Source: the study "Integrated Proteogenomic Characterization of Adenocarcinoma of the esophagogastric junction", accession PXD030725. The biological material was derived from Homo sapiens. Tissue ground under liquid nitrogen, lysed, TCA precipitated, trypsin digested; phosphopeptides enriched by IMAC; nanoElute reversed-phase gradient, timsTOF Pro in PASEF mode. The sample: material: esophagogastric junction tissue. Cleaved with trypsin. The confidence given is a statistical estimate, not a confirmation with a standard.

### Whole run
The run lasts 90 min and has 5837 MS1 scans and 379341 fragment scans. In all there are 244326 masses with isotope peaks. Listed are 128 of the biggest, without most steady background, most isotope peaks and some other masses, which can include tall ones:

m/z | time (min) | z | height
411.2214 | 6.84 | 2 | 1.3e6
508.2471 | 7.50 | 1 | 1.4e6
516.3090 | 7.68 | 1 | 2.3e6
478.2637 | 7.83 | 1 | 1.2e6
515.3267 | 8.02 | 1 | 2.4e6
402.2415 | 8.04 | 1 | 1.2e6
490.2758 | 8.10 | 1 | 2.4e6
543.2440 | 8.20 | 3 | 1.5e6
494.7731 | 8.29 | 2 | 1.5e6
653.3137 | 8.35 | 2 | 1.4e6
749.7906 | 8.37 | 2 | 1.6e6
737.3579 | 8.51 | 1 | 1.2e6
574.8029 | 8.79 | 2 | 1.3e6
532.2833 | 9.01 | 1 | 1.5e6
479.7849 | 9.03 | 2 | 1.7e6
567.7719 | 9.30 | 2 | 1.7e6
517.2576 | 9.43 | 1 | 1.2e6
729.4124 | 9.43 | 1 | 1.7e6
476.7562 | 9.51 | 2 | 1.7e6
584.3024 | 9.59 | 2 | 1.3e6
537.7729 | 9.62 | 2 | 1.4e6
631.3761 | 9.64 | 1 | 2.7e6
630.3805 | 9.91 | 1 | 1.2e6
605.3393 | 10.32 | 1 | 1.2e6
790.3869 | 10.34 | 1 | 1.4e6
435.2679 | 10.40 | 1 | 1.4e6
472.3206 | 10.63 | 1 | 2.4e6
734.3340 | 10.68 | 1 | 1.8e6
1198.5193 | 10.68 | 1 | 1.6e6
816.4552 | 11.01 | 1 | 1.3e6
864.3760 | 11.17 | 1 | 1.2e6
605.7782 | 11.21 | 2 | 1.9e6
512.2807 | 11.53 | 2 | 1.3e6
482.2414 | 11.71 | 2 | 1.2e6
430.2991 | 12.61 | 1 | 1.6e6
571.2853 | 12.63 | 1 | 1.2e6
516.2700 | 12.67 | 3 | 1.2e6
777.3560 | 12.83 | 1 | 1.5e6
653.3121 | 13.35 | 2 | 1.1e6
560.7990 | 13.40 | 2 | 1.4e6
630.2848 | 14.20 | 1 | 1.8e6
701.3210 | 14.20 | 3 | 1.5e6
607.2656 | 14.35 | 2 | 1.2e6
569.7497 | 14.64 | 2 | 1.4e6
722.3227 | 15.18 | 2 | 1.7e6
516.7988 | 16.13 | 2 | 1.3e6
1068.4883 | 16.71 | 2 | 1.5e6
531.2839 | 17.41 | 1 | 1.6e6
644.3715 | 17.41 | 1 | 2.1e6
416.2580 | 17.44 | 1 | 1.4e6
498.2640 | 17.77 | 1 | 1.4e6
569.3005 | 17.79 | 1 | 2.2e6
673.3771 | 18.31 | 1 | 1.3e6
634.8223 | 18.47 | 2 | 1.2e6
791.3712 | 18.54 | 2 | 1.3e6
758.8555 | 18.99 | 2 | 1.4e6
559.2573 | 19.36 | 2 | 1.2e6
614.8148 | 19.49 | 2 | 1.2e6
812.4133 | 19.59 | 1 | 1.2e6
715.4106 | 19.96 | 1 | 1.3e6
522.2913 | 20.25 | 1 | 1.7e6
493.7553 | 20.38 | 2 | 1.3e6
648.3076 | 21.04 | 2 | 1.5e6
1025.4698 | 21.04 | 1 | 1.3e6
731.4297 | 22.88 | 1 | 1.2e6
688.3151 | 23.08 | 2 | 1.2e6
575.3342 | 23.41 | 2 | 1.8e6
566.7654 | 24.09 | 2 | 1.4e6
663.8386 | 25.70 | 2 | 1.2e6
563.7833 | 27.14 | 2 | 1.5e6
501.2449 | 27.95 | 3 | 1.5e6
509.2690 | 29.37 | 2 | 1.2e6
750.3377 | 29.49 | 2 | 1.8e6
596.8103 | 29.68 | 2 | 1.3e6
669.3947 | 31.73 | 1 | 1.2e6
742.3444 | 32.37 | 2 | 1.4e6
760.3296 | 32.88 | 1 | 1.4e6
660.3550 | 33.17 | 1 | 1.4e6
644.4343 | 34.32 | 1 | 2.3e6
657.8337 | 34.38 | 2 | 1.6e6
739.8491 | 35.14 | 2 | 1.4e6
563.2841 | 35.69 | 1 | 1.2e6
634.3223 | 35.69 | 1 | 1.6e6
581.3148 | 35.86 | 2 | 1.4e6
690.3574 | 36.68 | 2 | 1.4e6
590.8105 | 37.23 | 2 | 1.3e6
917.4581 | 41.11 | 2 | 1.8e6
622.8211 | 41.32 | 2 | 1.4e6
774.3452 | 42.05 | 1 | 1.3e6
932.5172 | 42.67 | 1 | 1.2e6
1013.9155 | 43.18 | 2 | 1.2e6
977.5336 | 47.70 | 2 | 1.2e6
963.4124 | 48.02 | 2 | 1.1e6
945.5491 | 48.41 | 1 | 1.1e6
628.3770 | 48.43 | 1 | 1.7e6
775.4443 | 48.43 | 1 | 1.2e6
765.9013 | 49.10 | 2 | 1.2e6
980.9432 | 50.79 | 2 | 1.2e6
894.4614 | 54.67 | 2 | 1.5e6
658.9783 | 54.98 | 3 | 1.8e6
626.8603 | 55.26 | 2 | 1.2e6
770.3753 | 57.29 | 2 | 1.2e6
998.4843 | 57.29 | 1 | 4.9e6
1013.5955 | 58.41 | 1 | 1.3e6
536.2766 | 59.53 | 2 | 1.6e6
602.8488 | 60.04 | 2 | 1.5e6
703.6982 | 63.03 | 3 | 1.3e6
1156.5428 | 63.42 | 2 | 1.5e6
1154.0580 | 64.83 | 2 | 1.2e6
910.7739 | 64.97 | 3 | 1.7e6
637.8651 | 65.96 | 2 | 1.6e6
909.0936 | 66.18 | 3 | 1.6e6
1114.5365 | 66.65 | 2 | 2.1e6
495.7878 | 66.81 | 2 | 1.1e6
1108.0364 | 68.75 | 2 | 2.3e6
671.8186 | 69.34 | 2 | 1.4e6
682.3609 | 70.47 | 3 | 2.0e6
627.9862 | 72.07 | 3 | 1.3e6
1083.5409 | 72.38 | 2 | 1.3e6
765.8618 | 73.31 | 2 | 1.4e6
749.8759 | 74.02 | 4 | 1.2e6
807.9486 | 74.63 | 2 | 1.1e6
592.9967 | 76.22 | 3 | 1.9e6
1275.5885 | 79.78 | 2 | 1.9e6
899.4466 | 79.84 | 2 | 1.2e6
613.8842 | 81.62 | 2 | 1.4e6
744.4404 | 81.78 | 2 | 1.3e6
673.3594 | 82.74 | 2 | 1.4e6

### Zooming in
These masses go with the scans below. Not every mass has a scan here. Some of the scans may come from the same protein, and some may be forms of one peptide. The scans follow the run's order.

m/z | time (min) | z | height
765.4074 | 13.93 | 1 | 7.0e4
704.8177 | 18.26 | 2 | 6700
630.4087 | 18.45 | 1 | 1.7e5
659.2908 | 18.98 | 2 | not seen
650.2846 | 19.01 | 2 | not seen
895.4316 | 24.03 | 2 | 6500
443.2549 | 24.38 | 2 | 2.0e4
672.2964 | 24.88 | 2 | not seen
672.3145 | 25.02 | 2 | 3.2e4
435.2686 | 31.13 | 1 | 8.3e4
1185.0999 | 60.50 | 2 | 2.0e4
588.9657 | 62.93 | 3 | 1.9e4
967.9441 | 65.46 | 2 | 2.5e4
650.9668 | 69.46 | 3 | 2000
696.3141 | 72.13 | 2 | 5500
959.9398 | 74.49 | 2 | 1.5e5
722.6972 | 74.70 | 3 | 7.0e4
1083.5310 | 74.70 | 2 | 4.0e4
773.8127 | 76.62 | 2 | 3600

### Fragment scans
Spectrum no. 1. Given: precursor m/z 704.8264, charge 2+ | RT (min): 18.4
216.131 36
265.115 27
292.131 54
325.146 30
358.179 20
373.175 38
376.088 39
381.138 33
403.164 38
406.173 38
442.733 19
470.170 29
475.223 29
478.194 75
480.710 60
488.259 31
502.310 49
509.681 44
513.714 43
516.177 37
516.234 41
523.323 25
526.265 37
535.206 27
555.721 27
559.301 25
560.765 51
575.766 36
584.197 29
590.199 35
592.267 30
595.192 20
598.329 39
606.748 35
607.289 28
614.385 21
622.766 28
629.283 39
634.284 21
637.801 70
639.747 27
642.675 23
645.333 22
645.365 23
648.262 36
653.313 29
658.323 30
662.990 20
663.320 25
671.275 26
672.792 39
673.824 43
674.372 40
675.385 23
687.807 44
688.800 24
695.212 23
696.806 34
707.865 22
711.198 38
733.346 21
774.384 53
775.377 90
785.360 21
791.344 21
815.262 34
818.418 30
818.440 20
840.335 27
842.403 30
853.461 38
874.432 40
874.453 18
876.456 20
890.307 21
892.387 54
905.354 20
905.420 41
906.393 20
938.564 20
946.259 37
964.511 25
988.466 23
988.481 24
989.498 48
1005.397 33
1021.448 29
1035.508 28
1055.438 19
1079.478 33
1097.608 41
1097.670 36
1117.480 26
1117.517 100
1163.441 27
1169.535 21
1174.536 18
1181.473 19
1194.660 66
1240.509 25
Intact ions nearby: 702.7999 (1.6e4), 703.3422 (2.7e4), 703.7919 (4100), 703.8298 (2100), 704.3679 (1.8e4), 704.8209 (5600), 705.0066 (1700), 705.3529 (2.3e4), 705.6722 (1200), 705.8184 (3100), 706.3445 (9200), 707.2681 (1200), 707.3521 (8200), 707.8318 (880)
Assignment: YQEGGVESAFH(+57.02)K (confidence 55%)
From: Macrophage-capping protein (CAPG, P40121), if the peptide is right
Fragment annotation: 292.131 (b2); 403.164 (b3-H2O); 478.194 (b4); 488.259 (y3); 535.206 (b5); 559.301 (y4); 622.766 (b11-H2O²⁺); 634.284 (b6); 775.377 (y6); 874.432 (y7); 988.481 (y9); 1117.517 (y10)

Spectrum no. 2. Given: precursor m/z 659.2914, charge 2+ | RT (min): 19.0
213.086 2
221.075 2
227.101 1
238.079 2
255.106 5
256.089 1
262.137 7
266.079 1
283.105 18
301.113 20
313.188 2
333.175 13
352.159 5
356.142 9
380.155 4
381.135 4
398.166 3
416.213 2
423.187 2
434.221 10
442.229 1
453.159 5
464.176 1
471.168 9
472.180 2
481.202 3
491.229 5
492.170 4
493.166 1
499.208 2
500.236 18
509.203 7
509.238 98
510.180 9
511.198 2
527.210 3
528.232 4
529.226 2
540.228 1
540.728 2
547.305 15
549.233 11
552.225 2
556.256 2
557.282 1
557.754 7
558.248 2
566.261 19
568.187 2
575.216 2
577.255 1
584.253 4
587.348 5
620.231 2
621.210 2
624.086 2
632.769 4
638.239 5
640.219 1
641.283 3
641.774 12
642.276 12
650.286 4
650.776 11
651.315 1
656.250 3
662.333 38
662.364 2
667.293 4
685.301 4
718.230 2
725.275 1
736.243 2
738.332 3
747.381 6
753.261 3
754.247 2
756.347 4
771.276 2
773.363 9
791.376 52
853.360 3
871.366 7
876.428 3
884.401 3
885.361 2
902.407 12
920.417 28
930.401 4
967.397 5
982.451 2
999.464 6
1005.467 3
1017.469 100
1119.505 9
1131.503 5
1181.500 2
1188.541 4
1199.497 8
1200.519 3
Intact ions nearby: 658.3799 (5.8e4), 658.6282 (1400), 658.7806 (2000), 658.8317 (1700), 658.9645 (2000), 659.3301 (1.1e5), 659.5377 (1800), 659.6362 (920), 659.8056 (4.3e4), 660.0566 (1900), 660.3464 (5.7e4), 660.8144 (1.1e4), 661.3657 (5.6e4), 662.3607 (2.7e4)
Assignment: EGNPEEDLTADK (confidence 99%)
From: Macrophage-capping protein (CAPG, P40121)
Fragment annotation: 227.101 (int PE); 262.137 (y2); 283.105 (b3-H2O); 301.113 (b3); 333.175 (y3); 356.142 (int PEE); 380.155 (b4-H2O); 381.135 (b4-NH3); 398.166 (b4); 416.213 (y4-H2O); 434.221 (y4); 471.168 (int PEED); 500.236 (y9-H2O²⁺); 509.203 (b5-H2O); 509.238 (y9²⁺); 510.180 (b5-NH3); 527.210 (b5); 547.305 (y5); 566.261 (y10²⁺); 584.253 (int PEEDL); 638.239 (b6-H2O); 650.286 (prec-H2O²⁺); 650.776 (prec-NH3²⁺); 656.250 (b6); 662.333 (y6); 685.301 (int PEEDLT); 753.261 (b7-H2O); 754.247 (b7-NH3); 771.276 (b7); 773.363 (y7-H2O); 791.376 (y7); 902.407 (y8-H2O); 920.417 (y8); 967.397 (b9-H2O); 999.464 (y9-H2O); 1017.469 (y9); 1131.503 (y10); 1188.541 (y11)
Probable co-eluting peptide: VVNEEC(+57.02)PTITR/2 at m/z 659.32, with 313.188 (b3); 442.229 (b4); 587.348 (y5); 747.381 (y6); 1005.467 (y8); 1119.505 (y9)

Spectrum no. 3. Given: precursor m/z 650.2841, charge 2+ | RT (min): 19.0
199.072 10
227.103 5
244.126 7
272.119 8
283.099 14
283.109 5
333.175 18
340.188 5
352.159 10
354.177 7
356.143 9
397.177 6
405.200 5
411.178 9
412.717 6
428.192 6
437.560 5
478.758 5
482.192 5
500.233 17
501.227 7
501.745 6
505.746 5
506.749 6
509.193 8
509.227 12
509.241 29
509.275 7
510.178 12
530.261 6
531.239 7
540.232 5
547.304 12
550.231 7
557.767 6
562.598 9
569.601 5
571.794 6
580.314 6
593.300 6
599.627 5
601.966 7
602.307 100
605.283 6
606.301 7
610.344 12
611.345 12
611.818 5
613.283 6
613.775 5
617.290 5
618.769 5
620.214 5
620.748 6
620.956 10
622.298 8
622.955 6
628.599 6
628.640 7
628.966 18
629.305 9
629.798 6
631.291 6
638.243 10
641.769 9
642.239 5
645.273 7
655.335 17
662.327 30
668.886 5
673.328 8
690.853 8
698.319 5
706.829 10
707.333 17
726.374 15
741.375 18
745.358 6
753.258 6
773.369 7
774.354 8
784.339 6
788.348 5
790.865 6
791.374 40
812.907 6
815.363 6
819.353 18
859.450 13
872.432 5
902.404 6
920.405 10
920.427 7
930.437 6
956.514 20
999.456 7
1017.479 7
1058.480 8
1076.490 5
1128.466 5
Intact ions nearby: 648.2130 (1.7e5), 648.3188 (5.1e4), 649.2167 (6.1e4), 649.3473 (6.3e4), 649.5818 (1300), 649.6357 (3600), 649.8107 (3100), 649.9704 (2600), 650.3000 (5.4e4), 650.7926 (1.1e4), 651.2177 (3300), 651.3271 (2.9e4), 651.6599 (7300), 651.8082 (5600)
Relative to scan 2, the neutral mass is about 18.01 Da lighter. The peaks in common include that scan's y3, y5, y6, y7, y8, y9 and y9²⁺. Moved by the same mass: that scan's b3 to 283.099, b5 to 509.193, b6 to 638.243, b7 to 753.258.
Assignment: (-18.01)-EGNPEEDLTADK (confidence 75%)
From: Macrophage-capping protein (CAPG, P40121), if the peptide is right
Fragment annotation: 244.126 (y2-H2O); 283.099 (b3); 333.175 (y3); 356.143 (int PEE); 500.233 (y9-H2O²⁺); 509.193 (b5); 509.241 (y9²⁺); 547.304 (y5); 638.243 (b6); 641.769 (prec-NH3²⁺); 662.327 (y6); 753.258 (b7); 773.369 (y7-H2O); 774.354 (y7-NH3); 791.374 (y7); 902.404 (y8-H2O); 920.427 (y8); 999.456 (y9-H2O); 1017.479 (y9)

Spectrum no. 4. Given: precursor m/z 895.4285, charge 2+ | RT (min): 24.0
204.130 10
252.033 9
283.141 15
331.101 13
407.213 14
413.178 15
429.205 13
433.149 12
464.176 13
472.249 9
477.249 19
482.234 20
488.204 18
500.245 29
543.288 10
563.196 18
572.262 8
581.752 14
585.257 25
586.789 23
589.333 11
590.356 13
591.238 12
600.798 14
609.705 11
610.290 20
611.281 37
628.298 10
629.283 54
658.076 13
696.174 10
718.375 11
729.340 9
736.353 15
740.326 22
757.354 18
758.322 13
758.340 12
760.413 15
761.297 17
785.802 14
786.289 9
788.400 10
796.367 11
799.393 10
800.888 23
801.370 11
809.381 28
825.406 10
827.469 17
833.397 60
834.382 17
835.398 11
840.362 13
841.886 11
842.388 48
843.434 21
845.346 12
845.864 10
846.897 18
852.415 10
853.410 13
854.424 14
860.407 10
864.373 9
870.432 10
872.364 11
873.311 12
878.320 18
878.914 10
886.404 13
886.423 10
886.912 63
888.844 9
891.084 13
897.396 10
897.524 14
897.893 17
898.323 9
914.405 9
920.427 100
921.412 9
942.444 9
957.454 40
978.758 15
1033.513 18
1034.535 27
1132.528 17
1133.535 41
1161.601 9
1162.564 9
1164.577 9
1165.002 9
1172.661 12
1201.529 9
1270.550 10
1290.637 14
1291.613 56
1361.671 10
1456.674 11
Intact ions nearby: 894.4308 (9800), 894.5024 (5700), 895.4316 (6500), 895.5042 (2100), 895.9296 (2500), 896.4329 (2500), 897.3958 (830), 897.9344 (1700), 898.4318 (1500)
Assignment: ATQQAEQLSN(+0.98)ELATER (confidence 98%)
From: Myosin-11 (MYH11, P35749)
Fragment annotation: 283.141 (b3-H2O); 429.205 (b4); 472.249 (a5); 482.234 (b5-H2O); 500.245 (b5); 589.333 (y5); 611.281 (b6-H2O); 629.283 (b6); 718.375 (y6); 736.353 (y13-H2O²⁺); 740.326 (b7-NH3); 757.354 (b7); 800.888 (y14-NH3²⁺); 809.381 (y14²⁺); 833.397 (y7); 852.415 (b8-H2O); 853.410 (b8-NH3); 870.432 (b8); 886.423 (prec-H2O²⁺); 886.912 (prec-NH3²⁺); 920.427 (y8); 957.454 (b9); 1033.513 (y9); 1201.529 (b11); 1290.637 (y11); 1361.671 (y12)

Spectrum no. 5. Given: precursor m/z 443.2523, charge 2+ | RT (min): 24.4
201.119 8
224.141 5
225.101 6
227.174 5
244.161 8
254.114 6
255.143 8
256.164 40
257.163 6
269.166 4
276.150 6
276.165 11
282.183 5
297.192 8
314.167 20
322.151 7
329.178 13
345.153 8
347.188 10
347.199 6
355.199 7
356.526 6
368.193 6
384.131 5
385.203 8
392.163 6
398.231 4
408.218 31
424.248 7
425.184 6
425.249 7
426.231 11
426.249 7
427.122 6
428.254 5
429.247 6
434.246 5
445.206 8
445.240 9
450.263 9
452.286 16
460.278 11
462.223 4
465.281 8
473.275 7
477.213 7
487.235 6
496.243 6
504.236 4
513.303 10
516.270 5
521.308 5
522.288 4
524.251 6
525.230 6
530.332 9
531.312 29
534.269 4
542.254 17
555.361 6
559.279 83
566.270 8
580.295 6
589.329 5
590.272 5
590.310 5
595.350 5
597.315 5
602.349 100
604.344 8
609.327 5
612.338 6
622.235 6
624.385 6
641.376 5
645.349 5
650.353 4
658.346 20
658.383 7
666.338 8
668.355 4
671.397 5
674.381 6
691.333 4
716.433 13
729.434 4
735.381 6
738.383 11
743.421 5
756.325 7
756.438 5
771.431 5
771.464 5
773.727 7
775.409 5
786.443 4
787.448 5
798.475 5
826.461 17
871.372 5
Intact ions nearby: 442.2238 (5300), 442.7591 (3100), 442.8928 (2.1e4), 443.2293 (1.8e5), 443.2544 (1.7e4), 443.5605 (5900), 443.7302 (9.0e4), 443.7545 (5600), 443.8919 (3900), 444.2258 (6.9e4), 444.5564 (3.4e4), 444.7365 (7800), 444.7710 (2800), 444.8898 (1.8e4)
Assignment: ST(-18.01)IAALEAK (confidence 65%); or S(-18.01)TIAALEAK (confidence 25%)
From: Myosin-11 (MYH11, P35749)
Fragment annotation, assuming the first: 256.164 (a3); 329.178 (y3-H2O); 347.188 (y3); 355.199 (b4); 408.218 (b5-H2O); 426.231 (b5); 434.246 (prec-H2O²⁺); 460.278 (y4); 513.303 (y5-H2O); 521.308 (b6-H2O); 531.312 (y5); 602.349 (y6); 650.353 (b7-H2O); 668.355 (b7); 798.475 (y8)

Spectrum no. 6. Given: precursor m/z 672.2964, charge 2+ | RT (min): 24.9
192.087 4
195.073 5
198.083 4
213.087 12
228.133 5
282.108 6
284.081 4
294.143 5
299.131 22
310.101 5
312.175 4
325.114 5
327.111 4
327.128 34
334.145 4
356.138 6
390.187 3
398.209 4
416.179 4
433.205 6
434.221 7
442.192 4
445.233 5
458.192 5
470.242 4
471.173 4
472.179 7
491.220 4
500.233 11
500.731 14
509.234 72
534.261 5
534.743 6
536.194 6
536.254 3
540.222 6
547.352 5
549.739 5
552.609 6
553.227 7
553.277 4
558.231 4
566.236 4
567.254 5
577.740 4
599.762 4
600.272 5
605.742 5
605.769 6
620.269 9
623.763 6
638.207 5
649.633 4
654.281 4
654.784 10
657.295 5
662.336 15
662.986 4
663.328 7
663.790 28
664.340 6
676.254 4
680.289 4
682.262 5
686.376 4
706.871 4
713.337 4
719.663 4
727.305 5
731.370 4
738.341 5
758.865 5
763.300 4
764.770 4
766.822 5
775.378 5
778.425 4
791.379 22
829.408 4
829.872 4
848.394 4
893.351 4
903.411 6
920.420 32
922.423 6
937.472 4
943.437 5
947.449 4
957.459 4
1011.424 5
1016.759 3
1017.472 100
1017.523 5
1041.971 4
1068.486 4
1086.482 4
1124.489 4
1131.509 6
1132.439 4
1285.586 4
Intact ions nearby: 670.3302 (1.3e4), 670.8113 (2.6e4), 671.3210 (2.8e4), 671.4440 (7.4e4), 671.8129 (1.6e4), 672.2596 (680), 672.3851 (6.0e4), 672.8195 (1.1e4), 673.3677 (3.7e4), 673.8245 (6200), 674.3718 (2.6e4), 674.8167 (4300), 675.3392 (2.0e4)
Relative to scan 2, the neutral mass is about 26.01 Da heavier. Recurring here: that scan's y4, y6, y7, y8, y9, y9²⁺ and y10. Shifted by that mass: that scan's b3 to 327.128, b5 to 553.227, b6 to 682.262.
Assignment: (+26.02)-EGNPEEDLTADK (confidence 80%)
From: Macrophage-capping protein (CAPG, P40121), if the peptide is right
Fragment annotation: 195.073 (b2-H2O); 213.087 (b2); 299.131 (a3); 310.101 (b3-NH3); 327.128 (b3); 434.221 (y4); 471.173 (int PEED); 500.233 (y9-H2O²⁺); 500.731 (y9-NH3²⁺); 509.234 (y9²⁺); 536.194 (b5-NH3); 553.227 (b5); 662.336 (y6); 663.790 (prec-NH3²⁺); 682.262 (b6); 791.379 (y7); 893.351 (b8-NH3); 920.420 (y8); 1011.424 (b9); 1017.472 (y9); 1131.509 (y10)

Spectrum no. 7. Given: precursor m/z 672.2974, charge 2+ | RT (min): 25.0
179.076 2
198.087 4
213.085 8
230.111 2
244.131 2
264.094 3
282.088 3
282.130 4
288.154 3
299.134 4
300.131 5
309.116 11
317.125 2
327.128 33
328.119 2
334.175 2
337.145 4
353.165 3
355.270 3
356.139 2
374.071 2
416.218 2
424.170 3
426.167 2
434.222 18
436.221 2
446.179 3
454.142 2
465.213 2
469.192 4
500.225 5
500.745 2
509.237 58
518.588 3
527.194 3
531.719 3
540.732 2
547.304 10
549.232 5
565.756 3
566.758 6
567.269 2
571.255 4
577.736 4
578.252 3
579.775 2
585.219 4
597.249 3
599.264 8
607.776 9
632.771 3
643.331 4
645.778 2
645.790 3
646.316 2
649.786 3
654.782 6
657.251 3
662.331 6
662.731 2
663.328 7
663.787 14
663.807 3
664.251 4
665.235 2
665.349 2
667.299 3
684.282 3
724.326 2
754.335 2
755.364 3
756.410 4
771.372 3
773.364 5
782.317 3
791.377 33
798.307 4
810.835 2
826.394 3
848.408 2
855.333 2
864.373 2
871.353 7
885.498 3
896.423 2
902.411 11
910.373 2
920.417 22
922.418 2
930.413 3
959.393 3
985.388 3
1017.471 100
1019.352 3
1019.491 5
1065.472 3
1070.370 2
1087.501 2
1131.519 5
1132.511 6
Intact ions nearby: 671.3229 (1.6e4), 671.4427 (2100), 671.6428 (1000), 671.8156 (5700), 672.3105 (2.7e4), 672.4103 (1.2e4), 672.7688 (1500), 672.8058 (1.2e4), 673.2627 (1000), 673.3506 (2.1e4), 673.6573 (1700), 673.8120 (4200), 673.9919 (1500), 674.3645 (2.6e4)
Compared with scan 2, the neutral mass is about 26.01 Da heavier. Shared peaks include scan 2's y4, y5, y6, y7, y8, y9, y9²⁺ and y10. Moved by the same mass: scan 2's b3 to 327.128.
Assignment: (+26.02)-EGNPEEDLTADK (confidence 85%)
From: Macrophage-capping protein (CAPG, P40121)
Fragment annotation: 213.085 (b2); 299.134 (a3); 309.116 (b3-H2O); 327.128 (b3); 434.222 (y4); 509.237 (y9²⁺); 547.304 (y5); 662.331 (y6); 663.787 (prec-NH3²⁺); 664.251 (b6-H2O); 665.235 (b6-NH3); 773.364 (y7-H2O); 791.377 (y7); 902.411 (y8-H2O); 910.373 (b8); 920.417 (y8); 1017.471 (y9); 1131.519 (y10)

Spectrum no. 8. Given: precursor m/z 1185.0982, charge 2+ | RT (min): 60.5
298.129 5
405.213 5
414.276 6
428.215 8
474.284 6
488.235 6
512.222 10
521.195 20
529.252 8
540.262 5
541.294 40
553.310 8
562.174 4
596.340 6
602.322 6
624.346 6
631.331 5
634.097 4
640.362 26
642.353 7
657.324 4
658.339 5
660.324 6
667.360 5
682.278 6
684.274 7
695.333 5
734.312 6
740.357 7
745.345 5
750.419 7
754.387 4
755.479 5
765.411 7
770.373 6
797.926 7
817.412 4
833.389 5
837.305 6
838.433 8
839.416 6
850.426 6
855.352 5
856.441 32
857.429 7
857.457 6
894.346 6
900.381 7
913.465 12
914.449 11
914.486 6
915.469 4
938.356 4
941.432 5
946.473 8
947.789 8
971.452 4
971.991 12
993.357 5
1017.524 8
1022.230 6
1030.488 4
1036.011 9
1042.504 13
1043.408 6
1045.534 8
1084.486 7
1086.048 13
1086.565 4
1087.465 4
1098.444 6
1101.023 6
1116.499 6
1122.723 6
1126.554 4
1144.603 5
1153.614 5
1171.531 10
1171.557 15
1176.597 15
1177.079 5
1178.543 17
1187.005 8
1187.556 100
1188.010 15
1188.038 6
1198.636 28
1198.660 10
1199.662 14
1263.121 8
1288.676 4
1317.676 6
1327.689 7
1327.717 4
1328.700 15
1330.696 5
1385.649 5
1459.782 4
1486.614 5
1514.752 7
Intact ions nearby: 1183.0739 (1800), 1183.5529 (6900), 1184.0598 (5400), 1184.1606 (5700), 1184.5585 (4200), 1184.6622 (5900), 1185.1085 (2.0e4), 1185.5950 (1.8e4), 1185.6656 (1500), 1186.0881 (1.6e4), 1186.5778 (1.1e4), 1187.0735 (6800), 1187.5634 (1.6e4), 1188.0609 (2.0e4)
Assignment: AQVEIVTDGEEPAEM(+15.99)IQVLGPK (confidence 65%)
From: Macrophage-capping protein (CAPG, P40121), if the peptide is right
Fragment annotation: 414.276 (y4); 428.215 (b4); 541.294 (b5); 640.362 (b6); 838.433 (b8-H2O); 839.416 (b8-NH3); 856.441 (b8); 913.465 (b9); 1036.011 (y19²⁺); 1042.504 (b10); 1171.557 (b11); 1176.597 (prec-NH3²⁺); 1198.660 (y11); 1199.662 (y11 13C); 1327.689 (y12)

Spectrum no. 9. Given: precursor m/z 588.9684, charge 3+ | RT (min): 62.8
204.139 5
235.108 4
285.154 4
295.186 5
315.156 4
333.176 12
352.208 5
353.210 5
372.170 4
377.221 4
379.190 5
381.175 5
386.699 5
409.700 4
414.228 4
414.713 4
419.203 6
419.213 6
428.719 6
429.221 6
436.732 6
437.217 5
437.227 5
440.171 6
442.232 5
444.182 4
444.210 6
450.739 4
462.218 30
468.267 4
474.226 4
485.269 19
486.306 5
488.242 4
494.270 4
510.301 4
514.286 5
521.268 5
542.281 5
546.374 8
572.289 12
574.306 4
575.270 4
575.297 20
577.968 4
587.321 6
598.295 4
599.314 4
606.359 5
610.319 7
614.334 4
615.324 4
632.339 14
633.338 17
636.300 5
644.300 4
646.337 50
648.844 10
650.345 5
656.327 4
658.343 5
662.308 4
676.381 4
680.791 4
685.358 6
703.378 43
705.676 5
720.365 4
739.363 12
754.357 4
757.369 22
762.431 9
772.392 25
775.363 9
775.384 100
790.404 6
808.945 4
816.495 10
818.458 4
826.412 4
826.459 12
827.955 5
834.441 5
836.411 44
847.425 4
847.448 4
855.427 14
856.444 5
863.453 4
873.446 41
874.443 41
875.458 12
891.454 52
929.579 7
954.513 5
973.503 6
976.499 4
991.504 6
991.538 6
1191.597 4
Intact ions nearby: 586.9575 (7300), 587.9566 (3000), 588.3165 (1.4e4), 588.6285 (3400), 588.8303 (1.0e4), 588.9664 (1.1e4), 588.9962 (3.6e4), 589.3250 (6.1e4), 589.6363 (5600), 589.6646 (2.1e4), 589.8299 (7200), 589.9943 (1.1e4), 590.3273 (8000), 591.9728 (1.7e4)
Assignment: KLQDFASTVEALEEGK (confidence 99%)
From: Myosin-11 (MYH11, P35749)
Fragment annotation: 315.156 (y6-NH3²⁺); 333.176 (y3); 379.190 (y7-H2O²⁺); 386.699 (b7-H2O²⁺); 428.719 (y8-H2O²⁺); 429.221 (y8-NH3²⁺); 437.227 (b8-H2O²⁺); 444.210 (y4-H2O); 462.218 (y4); 485.269 (b4); 575.297 (y5); 614.334 (b5-H2O); 632.339 (b5); 646.337 (y6); 685.358 (b6-H2O); 703.378 (b6); 757.369 (y7-H2O); 772.392 (b7-H2O); 775.384 (y7); 790.404 (b7); 856.444 (y8-H2O); 863.453 (a8); 873.446 (b8-H2O); 874.443 (y8); 891.454 (b8); 973.503 (b9-NH3)
Probable co-eluting peptide: LELLHPIIPEQSTFK/3 at m/z 589.00, with 606.359 (b5); 610.319 (y5); 739.363 (y6); 816.495 (b7); 836.411 (y7); 929.579 (b8)

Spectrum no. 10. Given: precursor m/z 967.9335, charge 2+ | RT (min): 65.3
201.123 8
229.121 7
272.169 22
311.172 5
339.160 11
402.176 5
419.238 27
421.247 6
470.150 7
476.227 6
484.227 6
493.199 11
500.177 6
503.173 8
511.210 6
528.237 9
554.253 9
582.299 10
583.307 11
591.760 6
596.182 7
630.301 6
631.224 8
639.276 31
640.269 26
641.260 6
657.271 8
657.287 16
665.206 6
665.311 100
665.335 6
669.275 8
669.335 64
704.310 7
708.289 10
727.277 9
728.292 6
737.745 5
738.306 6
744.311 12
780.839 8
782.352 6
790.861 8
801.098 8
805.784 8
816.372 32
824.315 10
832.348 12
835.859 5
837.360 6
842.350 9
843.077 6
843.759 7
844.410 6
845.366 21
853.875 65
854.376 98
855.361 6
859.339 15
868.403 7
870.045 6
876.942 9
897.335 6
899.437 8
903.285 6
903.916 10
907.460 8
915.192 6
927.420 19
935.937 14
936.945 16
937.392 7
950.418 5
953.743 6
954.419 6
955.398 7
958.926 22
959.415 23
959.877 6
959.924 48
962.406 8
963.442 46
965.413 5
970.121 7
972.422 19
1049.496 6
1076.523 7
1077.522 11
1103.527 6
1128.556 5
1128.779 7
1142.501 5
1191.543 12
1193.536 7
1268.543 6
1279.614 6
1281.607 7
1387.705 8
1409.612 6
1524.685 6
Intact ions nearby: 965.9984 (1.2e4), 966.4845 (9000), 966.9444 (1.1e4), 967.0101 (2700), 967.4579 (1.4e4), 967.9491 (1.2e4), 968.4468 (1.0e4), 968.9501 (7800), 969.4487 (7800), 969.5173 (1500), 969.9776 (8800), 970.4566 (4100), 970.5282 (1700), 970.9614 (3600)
Assignment: EVQGNESDLFM(+15.99)SYFPR (confidence 99%)
From: Macrophage-capping protein (CAPG, P40121)
Fragment annotation: 201.123 (a2); 229.121 (b2); 272.169 (y2); 339.160 (b3-H2O); 419.238 (y3); 511.210 (b5-NH3); 528.237 (b5); 582.299 (y4); 639.276 (b6-H2O); 657.287 (b6); 669.335 (y5); 704.310 (y11²⁺); 727.277 (b7-NH3); 744.311 (b7); 780.839 (y13-H2O²⁺); 816.372 (y6); 845.366 (y14-NH3²⁺); 853.875 (y14²⁺); 854.376 (y14²⁺ 13C); 859.339 (b8); 899.437 (y7-CH4SO); 954.419 (b9-H2O); 955.398 (b9-NH3); 958.926 (prec-H2O²⁺); 959.415 (prec-NH3²⁺); 959.924 (prec-NH3²⁺ 13C); 963.442 (y7); 972.422 (b9); 1076.523 (y8); 1191.543 (y9)

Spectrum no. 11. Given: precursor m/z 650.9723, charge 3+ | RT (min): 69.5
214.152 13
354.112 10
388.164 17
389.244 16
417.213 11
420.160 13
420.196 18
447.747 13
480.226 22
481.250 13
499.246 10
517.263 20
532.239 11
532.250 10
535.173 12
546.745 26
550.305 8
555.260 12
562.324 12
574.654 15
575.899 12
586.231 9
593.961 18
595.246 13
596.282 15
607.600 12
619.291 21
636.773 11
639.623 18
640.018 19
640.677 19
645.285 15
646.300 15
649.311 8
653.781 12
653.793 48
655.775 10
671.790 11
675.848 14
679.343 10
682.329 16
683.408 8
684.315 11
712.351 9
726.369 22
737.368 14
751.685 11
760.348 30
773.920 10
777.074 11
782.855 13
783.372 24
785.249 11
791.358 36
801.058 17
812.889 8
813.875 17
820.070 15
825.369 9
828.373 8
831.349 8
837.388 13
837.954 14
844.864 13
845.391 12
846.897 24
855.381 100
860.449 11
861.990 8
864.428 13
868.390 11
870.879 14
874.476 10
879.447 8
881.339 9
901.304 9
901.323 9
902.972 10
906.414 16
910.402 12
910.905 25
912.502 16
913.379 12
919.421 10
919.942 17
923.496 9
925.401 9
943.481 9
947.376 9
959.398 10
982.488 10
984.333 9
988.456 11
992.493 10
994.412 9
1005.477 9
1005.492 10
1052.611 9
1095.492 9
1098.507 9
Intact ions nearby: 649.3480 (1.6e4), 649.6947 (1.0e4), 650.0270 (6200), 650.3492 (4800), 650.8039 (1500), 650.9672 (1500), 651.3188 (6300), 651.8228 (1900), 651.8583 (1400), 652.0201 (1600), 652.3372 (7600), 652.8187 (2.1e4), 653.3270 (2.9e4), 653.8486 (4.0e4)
Assignment: LQQELDDLVVDLDNQR and a calcium ion in place of two protons (+37.947 Da), position not fixed by the fragments (confidence 40%)
From: Myosin-11 (MYH11, P35749), if the peptide is right
Fragment annotation: 214.152 (a2); 417.213 (y3); 481.250 (b4-H2O); 499.246 (b4); 532.250 (y4); 645.285 (prec-NH3³⁺); 760.348 (y6); 782.855 (y13-NH3²⁺); 791.358 (y13²⁺); 855.381 (y14²⁺); 910.402 (y15-H2O²⁺); 910.905 (y15-NH3²⁺); 919.421 (y15²⁺)

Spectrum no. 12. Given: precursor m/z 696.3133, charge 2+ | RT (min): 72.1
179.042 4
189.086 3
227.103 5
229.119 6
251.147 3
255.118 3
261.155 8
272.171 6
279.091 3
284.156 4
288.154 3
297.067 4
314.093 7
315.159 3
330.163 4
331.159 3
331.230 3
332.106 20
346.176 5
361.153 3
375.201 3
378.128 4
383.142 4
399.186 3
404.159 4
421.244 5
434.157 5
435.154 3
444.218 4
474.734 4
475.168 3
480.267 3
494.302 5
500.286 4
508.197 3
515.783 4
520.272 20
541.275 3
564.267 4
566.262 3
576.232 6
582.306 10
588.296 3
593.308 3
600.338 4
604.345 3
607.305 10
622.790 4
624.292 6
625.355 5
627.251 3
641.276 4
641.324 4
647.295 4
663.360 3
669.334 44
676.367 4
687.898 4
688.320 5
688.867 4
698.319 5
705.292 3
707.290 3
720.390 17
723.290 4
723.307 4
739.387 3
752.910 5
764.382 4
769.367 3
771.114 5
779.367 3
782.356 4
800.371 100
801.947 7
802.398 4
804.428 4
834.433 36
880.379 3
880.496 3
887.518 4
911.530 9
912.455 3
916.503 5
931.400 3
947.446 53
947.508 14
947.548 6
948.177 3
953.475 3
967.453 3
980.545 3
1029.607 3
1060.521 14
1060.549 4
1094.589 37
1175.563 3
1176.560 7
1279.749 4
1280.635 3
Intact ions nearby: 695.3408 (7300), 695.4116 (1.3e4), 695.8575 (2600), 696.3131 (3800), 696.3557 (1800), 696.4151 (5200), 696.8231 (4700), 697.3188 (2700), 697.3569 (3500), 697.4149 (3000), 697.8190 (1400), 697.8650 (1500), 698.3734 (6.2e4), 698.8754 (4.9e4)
Relative to scan 10, the neutral mass is about 543.24 Da lighter. Recurring here: scan 10's y2, y4 and y5.
Assignment: ESDLFMSYFPR (confidence 99%)
From: Macrophage-capping protein (CAPG, P40121)
Fragment annotation: 189.086 (a2); 272.171 (y2); 314.093 (b3-H2O); 332.106 (b3); 582.306 (y4); 622.790 (y10-H2O²⁺); 669.334 (y5); 705.292 (b6-H2O); 723.307 (b6); 782.356 (y6-H2O); 800.371 (y6); 947.446 (y7); 1060.521 (y8); 1175.563 (y9)

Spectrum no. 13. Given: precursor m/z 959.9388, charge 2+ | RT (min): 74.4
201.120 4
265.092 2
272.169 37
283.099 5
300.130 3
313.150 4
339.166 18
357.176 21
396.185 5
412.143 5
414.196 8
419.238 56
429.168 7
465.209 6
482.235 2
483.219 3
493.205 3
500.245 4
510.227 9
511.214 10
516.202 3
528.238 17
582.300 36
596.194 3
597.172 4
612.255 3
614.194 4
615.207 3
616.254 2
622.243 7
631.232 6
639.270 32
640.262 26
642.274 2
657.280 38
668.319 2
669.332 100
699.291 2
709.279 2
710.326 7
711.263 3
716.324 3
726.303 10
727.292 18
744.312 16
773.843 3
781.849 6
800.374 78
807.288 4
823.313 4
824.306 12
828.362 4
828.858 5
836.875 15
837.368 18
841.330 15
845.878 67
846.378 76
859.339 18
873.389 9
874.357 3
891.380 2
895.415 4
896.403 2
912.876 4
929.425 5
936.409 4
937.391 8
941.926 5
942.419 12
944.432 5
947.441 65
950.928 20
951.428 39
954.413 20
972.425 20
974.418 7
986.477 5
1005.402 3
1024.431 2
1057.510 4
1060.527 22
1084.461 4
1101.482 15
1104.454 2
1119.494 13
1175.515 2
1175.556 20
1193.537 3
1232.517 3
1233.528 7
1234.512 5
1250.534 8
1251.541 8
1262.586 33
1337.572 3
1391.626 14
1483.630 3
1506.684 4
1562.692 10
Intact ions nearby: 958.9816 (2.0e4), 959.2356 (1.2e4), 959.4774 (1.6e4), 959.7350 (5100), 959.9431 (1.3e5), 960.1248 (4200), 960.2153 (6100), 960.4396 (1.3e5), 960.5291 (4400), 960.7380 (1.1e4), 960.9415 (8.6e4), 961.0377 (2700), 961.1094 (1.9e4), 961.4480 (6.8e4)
Against scan 10, the neutral mass is about 15.99 Da lighter. Shared peaks include scan 10's b6, b7, b8, b9, y2, y3, y4 and y5. Shifted by that mass, divided by the ion's charge: scan 10's y6 to 800.374, y7 to 947.441, y8 to 1060.527, y9 to 1175.556, y14²⁺ to 845.878.
Assignment: EVQGNESDLFMSYFPR (confidence 99%)
From: Macrophage-capping protein (CAPG, P40121)
Fragment annotation: 201.120 (a2); 272.169 (y2); 300.130 (int QGN); 339.166 (b3-H2O); 357.176 (b3); 396.185 (b4-H2O); 414.196 (b4); 419.238 (y3); 500.245 (a5); 510.227 (b5-H2O); 511.214 (b5-NH3); 528.238 (b5); 582.300 (y4); 639.270 (b6-H2O); 640.262 (b6-NH3); 657.280 (b6); 669.332 (y5); 726.303 (b7-H2O); 727.292 (b7-NH3); 744.312 (b7); 781.849 (y13²⁺); 800.374 (y6); 836.875 (y14-H2O²⁺); 837.368 (y14-NH3²⁺); 841.330 (b8-H2O); 845.878 (y14²⁺); 846.378 (y14²⁺ 13C); 859.339 (b8); 895.415 (y15²⁺); 929.425 (y7-H2O); 944.432 (a9); 947.441 (y7); 950.928 (prec-H2O²⁺); 951.428 (prec-NH3²⁺); 954.413 (b9-H2O); 972.425 (b9); 1060.527 (y8); 1101.482 (b10-H2O); 1119.494 (b10); 1175.556 (y9); 1232.517 (b11-H2O); 1250.534 (b11); 1251.541 (b11 13C); 1262.586 (y10); 1337.572 (b12); 1391.626 (y11); 1562.692 (y13)

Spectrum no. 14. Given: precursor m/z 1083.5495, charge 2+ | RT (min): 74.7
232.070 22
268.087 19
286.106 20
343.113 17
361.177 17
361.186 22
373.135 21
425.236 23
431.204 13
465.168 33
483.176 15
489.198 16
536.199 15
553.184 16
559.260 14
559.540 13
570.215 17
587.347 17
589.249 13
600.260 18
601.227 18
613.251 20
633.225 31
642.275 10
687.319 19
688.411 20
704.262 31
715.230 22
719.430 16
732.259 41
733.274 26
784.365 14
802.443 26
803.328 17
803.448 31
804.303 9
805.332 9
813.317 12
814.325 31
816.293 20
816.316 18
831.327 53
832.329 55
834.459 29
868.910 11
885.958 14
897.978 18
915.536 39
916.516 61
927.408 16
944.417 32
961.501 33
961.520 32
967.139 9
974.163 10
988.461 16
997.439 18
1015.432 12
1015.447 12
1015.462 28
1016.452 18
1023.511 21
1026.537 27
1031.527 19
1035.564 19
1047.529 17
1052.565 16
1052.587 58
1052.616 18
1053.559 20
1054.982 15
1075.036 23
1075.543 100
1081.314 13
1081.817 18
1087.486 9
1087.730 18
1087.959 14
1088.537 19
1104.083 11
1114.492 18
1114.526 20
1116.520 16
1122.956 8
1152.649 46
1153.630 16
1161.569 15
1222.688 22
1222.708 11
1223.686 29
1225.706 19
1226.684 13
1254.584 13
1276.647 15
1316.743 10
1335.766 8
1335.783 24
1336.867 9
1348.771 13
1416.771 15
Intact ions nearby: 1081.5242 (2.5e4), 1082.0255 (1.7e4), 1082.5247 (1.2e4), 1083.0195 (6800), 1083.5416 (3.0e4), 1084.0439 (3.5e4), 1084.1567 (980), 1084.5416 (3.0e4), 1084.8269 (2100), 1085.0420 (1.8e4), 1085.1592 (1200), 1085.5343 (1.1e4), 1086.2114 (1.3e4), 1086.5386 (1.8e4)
Assignment: DEQGAC(+57.02)AVLAVHLNTLLGER (confidence 99%)
From: Macrophage-capping protein (CAPG, P40121)
Fragment annotation: 361.186 (y3); 373.135 (b3); 483.176 (b5-H2O); 587.347 (y5); 688.411 (y6); 715.230 (b7-NH3); 732.259 (b7); 802.443 (y7); 813.317 (b8-H2O); 831.327 (b8); 832.329 (b8 13C); 915.536 (y8); 944.417 (b9); 961.520 (y18²⁺); 997.439 (b10-H2O); 1015.447 (b10); 1035.564 (y9-NH3); 1052.587 (y9); 1075.036 (prec-NH3²⁺); 1114.526 (b11); 1222.688 (y11); 1223.686 (y11 13C); 1335.783 (y12)

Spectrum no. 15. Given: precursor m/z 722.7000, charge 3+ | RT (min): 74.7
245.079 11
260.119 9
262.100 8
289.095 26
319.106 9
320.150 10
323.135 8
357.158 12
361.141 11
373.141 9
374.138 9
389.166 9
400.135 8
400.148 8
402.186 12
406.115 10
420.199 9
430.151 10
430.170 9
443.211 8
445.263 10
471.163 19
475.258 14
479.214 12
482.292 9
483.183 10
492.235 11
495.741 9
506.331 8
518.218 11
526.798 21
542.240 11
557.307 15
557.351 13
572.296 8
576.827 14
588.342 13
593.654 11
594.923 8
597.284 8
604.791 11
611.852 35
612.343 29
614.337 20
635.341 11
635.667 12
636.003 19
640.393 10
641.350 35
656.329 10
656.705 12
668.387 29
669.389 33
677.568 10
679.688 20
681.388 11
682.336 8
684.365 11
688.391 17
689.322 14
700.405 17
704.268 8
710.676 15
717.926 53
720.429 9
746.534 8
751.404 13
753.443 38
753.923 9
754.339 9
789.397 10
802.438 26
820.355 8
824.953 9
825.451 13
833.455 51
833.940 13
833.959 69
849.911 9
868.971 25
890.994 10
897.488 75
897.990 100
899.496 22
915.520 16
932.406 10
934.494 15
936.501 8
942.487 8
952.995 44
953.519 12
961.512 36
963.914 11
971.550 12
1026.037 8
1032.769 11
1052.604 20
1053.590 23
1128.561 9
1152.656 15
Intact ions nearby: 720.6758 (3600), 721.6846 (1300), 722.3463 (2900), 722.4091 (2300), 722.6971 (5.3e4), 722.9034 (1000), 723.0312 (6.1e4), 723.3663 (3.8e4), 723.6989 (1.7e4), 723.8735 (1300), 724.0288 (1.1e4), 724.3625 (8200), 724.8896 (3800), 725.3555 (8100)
The same neutral mass as scan 14, in a different charge state and at about the same time. The peaks in common include scan 14's b3, y7, y8, y9 and y18²⁺.
Assignment: DEQGAC(+57.02)AVLAVHLNTLLGER (confidence 99%)
From: Macrophage-capping protein (CAPG, P40121)
Fragment annotation: 245.079 (b2); 289.095 (int GAC(+57.02)); 373.141 (b3); 430.151 (b4); 483.183 (b5-H2O); 526.798 (y9²⁺); 611.852 (y11²⁺); 641.350 (y18³⁺); 668.387 (y12²⁺); 684.365 (y19³⁺); 688.391 (y6); 717.926 (y13²⁺); 753.443 (y14²⁺); 802.438 (y7); 824.953 (y15-NH3²⁺); 825.451 (y15-NH3²⁺ 13C); 833.455 (y15²⁺); 833.959 (y15²⁺ 13C); 868.971 (y16²⁺); 897.488 (y17²⁺); 897.990 (y17²⁺ 13C); 915.520 (y8); 952.995 (y18-NH3²⁺); 961.512 (y18²⁺); 1026.037 (y19²⁺); 1052.604 (y9)

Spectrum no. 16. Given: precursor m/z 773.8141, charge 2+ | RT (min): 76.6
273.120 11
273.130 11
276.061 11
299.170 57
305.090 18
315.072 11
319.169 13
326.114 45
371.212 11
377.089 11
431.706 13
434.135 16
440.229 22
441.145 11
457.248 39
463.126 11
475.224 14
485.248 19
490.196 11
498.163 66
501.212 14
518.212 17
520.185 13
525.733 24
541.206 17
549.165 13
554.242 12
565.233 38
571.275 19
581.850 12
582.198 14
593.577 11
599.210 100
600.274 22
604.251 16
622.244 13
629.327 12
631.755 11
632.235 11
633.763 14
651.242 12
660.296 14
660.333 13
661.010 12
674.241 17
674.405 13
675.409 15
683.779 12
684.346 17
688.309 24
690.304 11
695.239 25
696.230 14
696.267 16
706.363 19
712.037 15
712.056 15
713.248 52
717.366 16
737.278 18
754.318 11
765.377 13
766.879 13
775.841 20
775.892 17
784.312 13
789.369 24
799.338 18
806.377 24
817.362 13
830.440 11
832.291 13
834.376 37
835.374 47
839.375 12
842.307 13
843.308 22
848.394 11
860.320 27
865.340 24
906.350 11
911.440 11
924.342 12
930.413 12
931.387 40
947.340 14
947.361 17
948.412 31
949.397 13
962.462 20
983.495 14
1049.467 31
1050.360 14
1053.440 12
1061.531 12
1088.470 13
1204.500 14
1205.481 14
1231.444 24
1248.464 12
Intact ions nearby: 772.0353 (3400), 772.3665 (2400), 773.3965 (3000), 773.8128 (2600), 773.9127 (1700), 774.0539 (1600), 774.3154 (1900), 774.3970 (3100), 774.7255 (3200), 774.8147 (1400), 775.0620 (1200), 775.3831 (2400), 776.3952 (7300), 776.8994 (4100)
Assignment: ALNWDSFNTGDC(+57.02)F (confidence 99%)
From: Macrophage-capping protein (CAPG, P40121)
Fragment annotation: 273.120 (int NTG); 299.170 (b3); 326.114 (y2); 434.135 (int TGDC(+57.02)); 441.145 (y3); 485.248 (b4); 498.163 (y4); 599.210 (y5); 600.274 (b5); 695.239 (y6-H2O); 696.230 (y6-NH3); 713.248 (y6); 806.377 (a7); 817.362 (b7-NH3); 834.376 (b7); 842.307 (y7-H2O); 843.308 (y7-NH3); 860.320 (y7); 930.413 (b8-H2O); 931.387 (b8-NH3); 947.361 (y8); 948.412 (b8); 1049.467 (b9); 1088.470 (b10-H2O); 1204.500 (b11-NH3); 1231.444 (y10-NH3); 1248.464 (y10)

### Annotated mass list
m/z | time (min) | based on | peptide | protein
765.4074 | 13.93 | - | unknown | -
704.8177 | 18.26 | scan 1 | YQEGGVESAFH(+57.02)K (uncertain) | CAPG, if the peptide is right
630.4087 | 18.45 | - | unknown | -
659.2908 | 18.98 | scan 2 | EGNPEEDLTADK | CAPG
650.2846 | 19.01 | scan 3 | (-18.01)-EGNPEEDLTADK (uncertain) | CAPG, if the peptide is right
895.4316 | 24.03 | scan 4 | ATQQAEQLSN(+0.98)ELATER | MYH11
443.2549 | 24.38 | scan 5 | ST(-18.01)IAALEAK (site uncertain) | MYH11
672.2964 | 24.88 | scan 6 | (+26.02)-EGNPEEDLTADK (uncertain) | CAPG, if the peptide is right
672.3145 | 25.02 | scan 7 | (+26.02)-EGNPEEDLTADK | CAPG
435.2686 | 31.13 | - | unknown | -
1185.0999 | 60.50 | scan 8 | AQVEIVTDGEEPAEM(+15.99)IQVLGPK (uncertain) | CAPG, if the peptide is right
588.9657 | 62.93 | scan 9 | KLQDFASTVEALEEGK | MYH11
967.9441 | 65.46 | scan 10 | EVQGNESDLFM(+15.99)SYFPR | CAPG
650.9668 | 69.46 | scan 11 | LQQELDDLVVDLDNQR and a calcium ion in place of two protons (+37.947 Da), position not fixed by the fragments (only a guess) | MYH11, if the peptide is right
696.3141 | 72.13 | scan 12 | ESDLFMSYFPR | CAPG
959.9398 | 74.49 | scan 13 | EVQGNESDLFMSYFPR | CAPG
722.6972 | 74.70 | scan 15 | DEQGAC(+57.02)AVLAVHLNTLLGER | CAPG
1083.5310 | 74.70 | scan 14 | DEQGAC(+57.02)AVLAVHLNTLLGER | CAPG
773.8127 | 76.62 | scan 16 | ALNWDSFNTGDC(+57.02)F | CAPG

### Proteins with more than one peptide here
- Scans 2, 7, 10, 12, 13, 14, 15 and 16: 5 peptides of Macrophage-capping protein (CAPG, P40121). These scans cover residues 72-91, 97-112, 154-166 and 232-243 of its 348 residues. Scans 1, 3, 6 and 8 may belong here too.
- Scans 4, 5 and 9: 3 peptides of Myosin-11 (MYH11, P35749). These scans cover residues 1379-1394, 1762-1777 and 1814-1822 of its 1972 residues. Scan 11 may belong here too.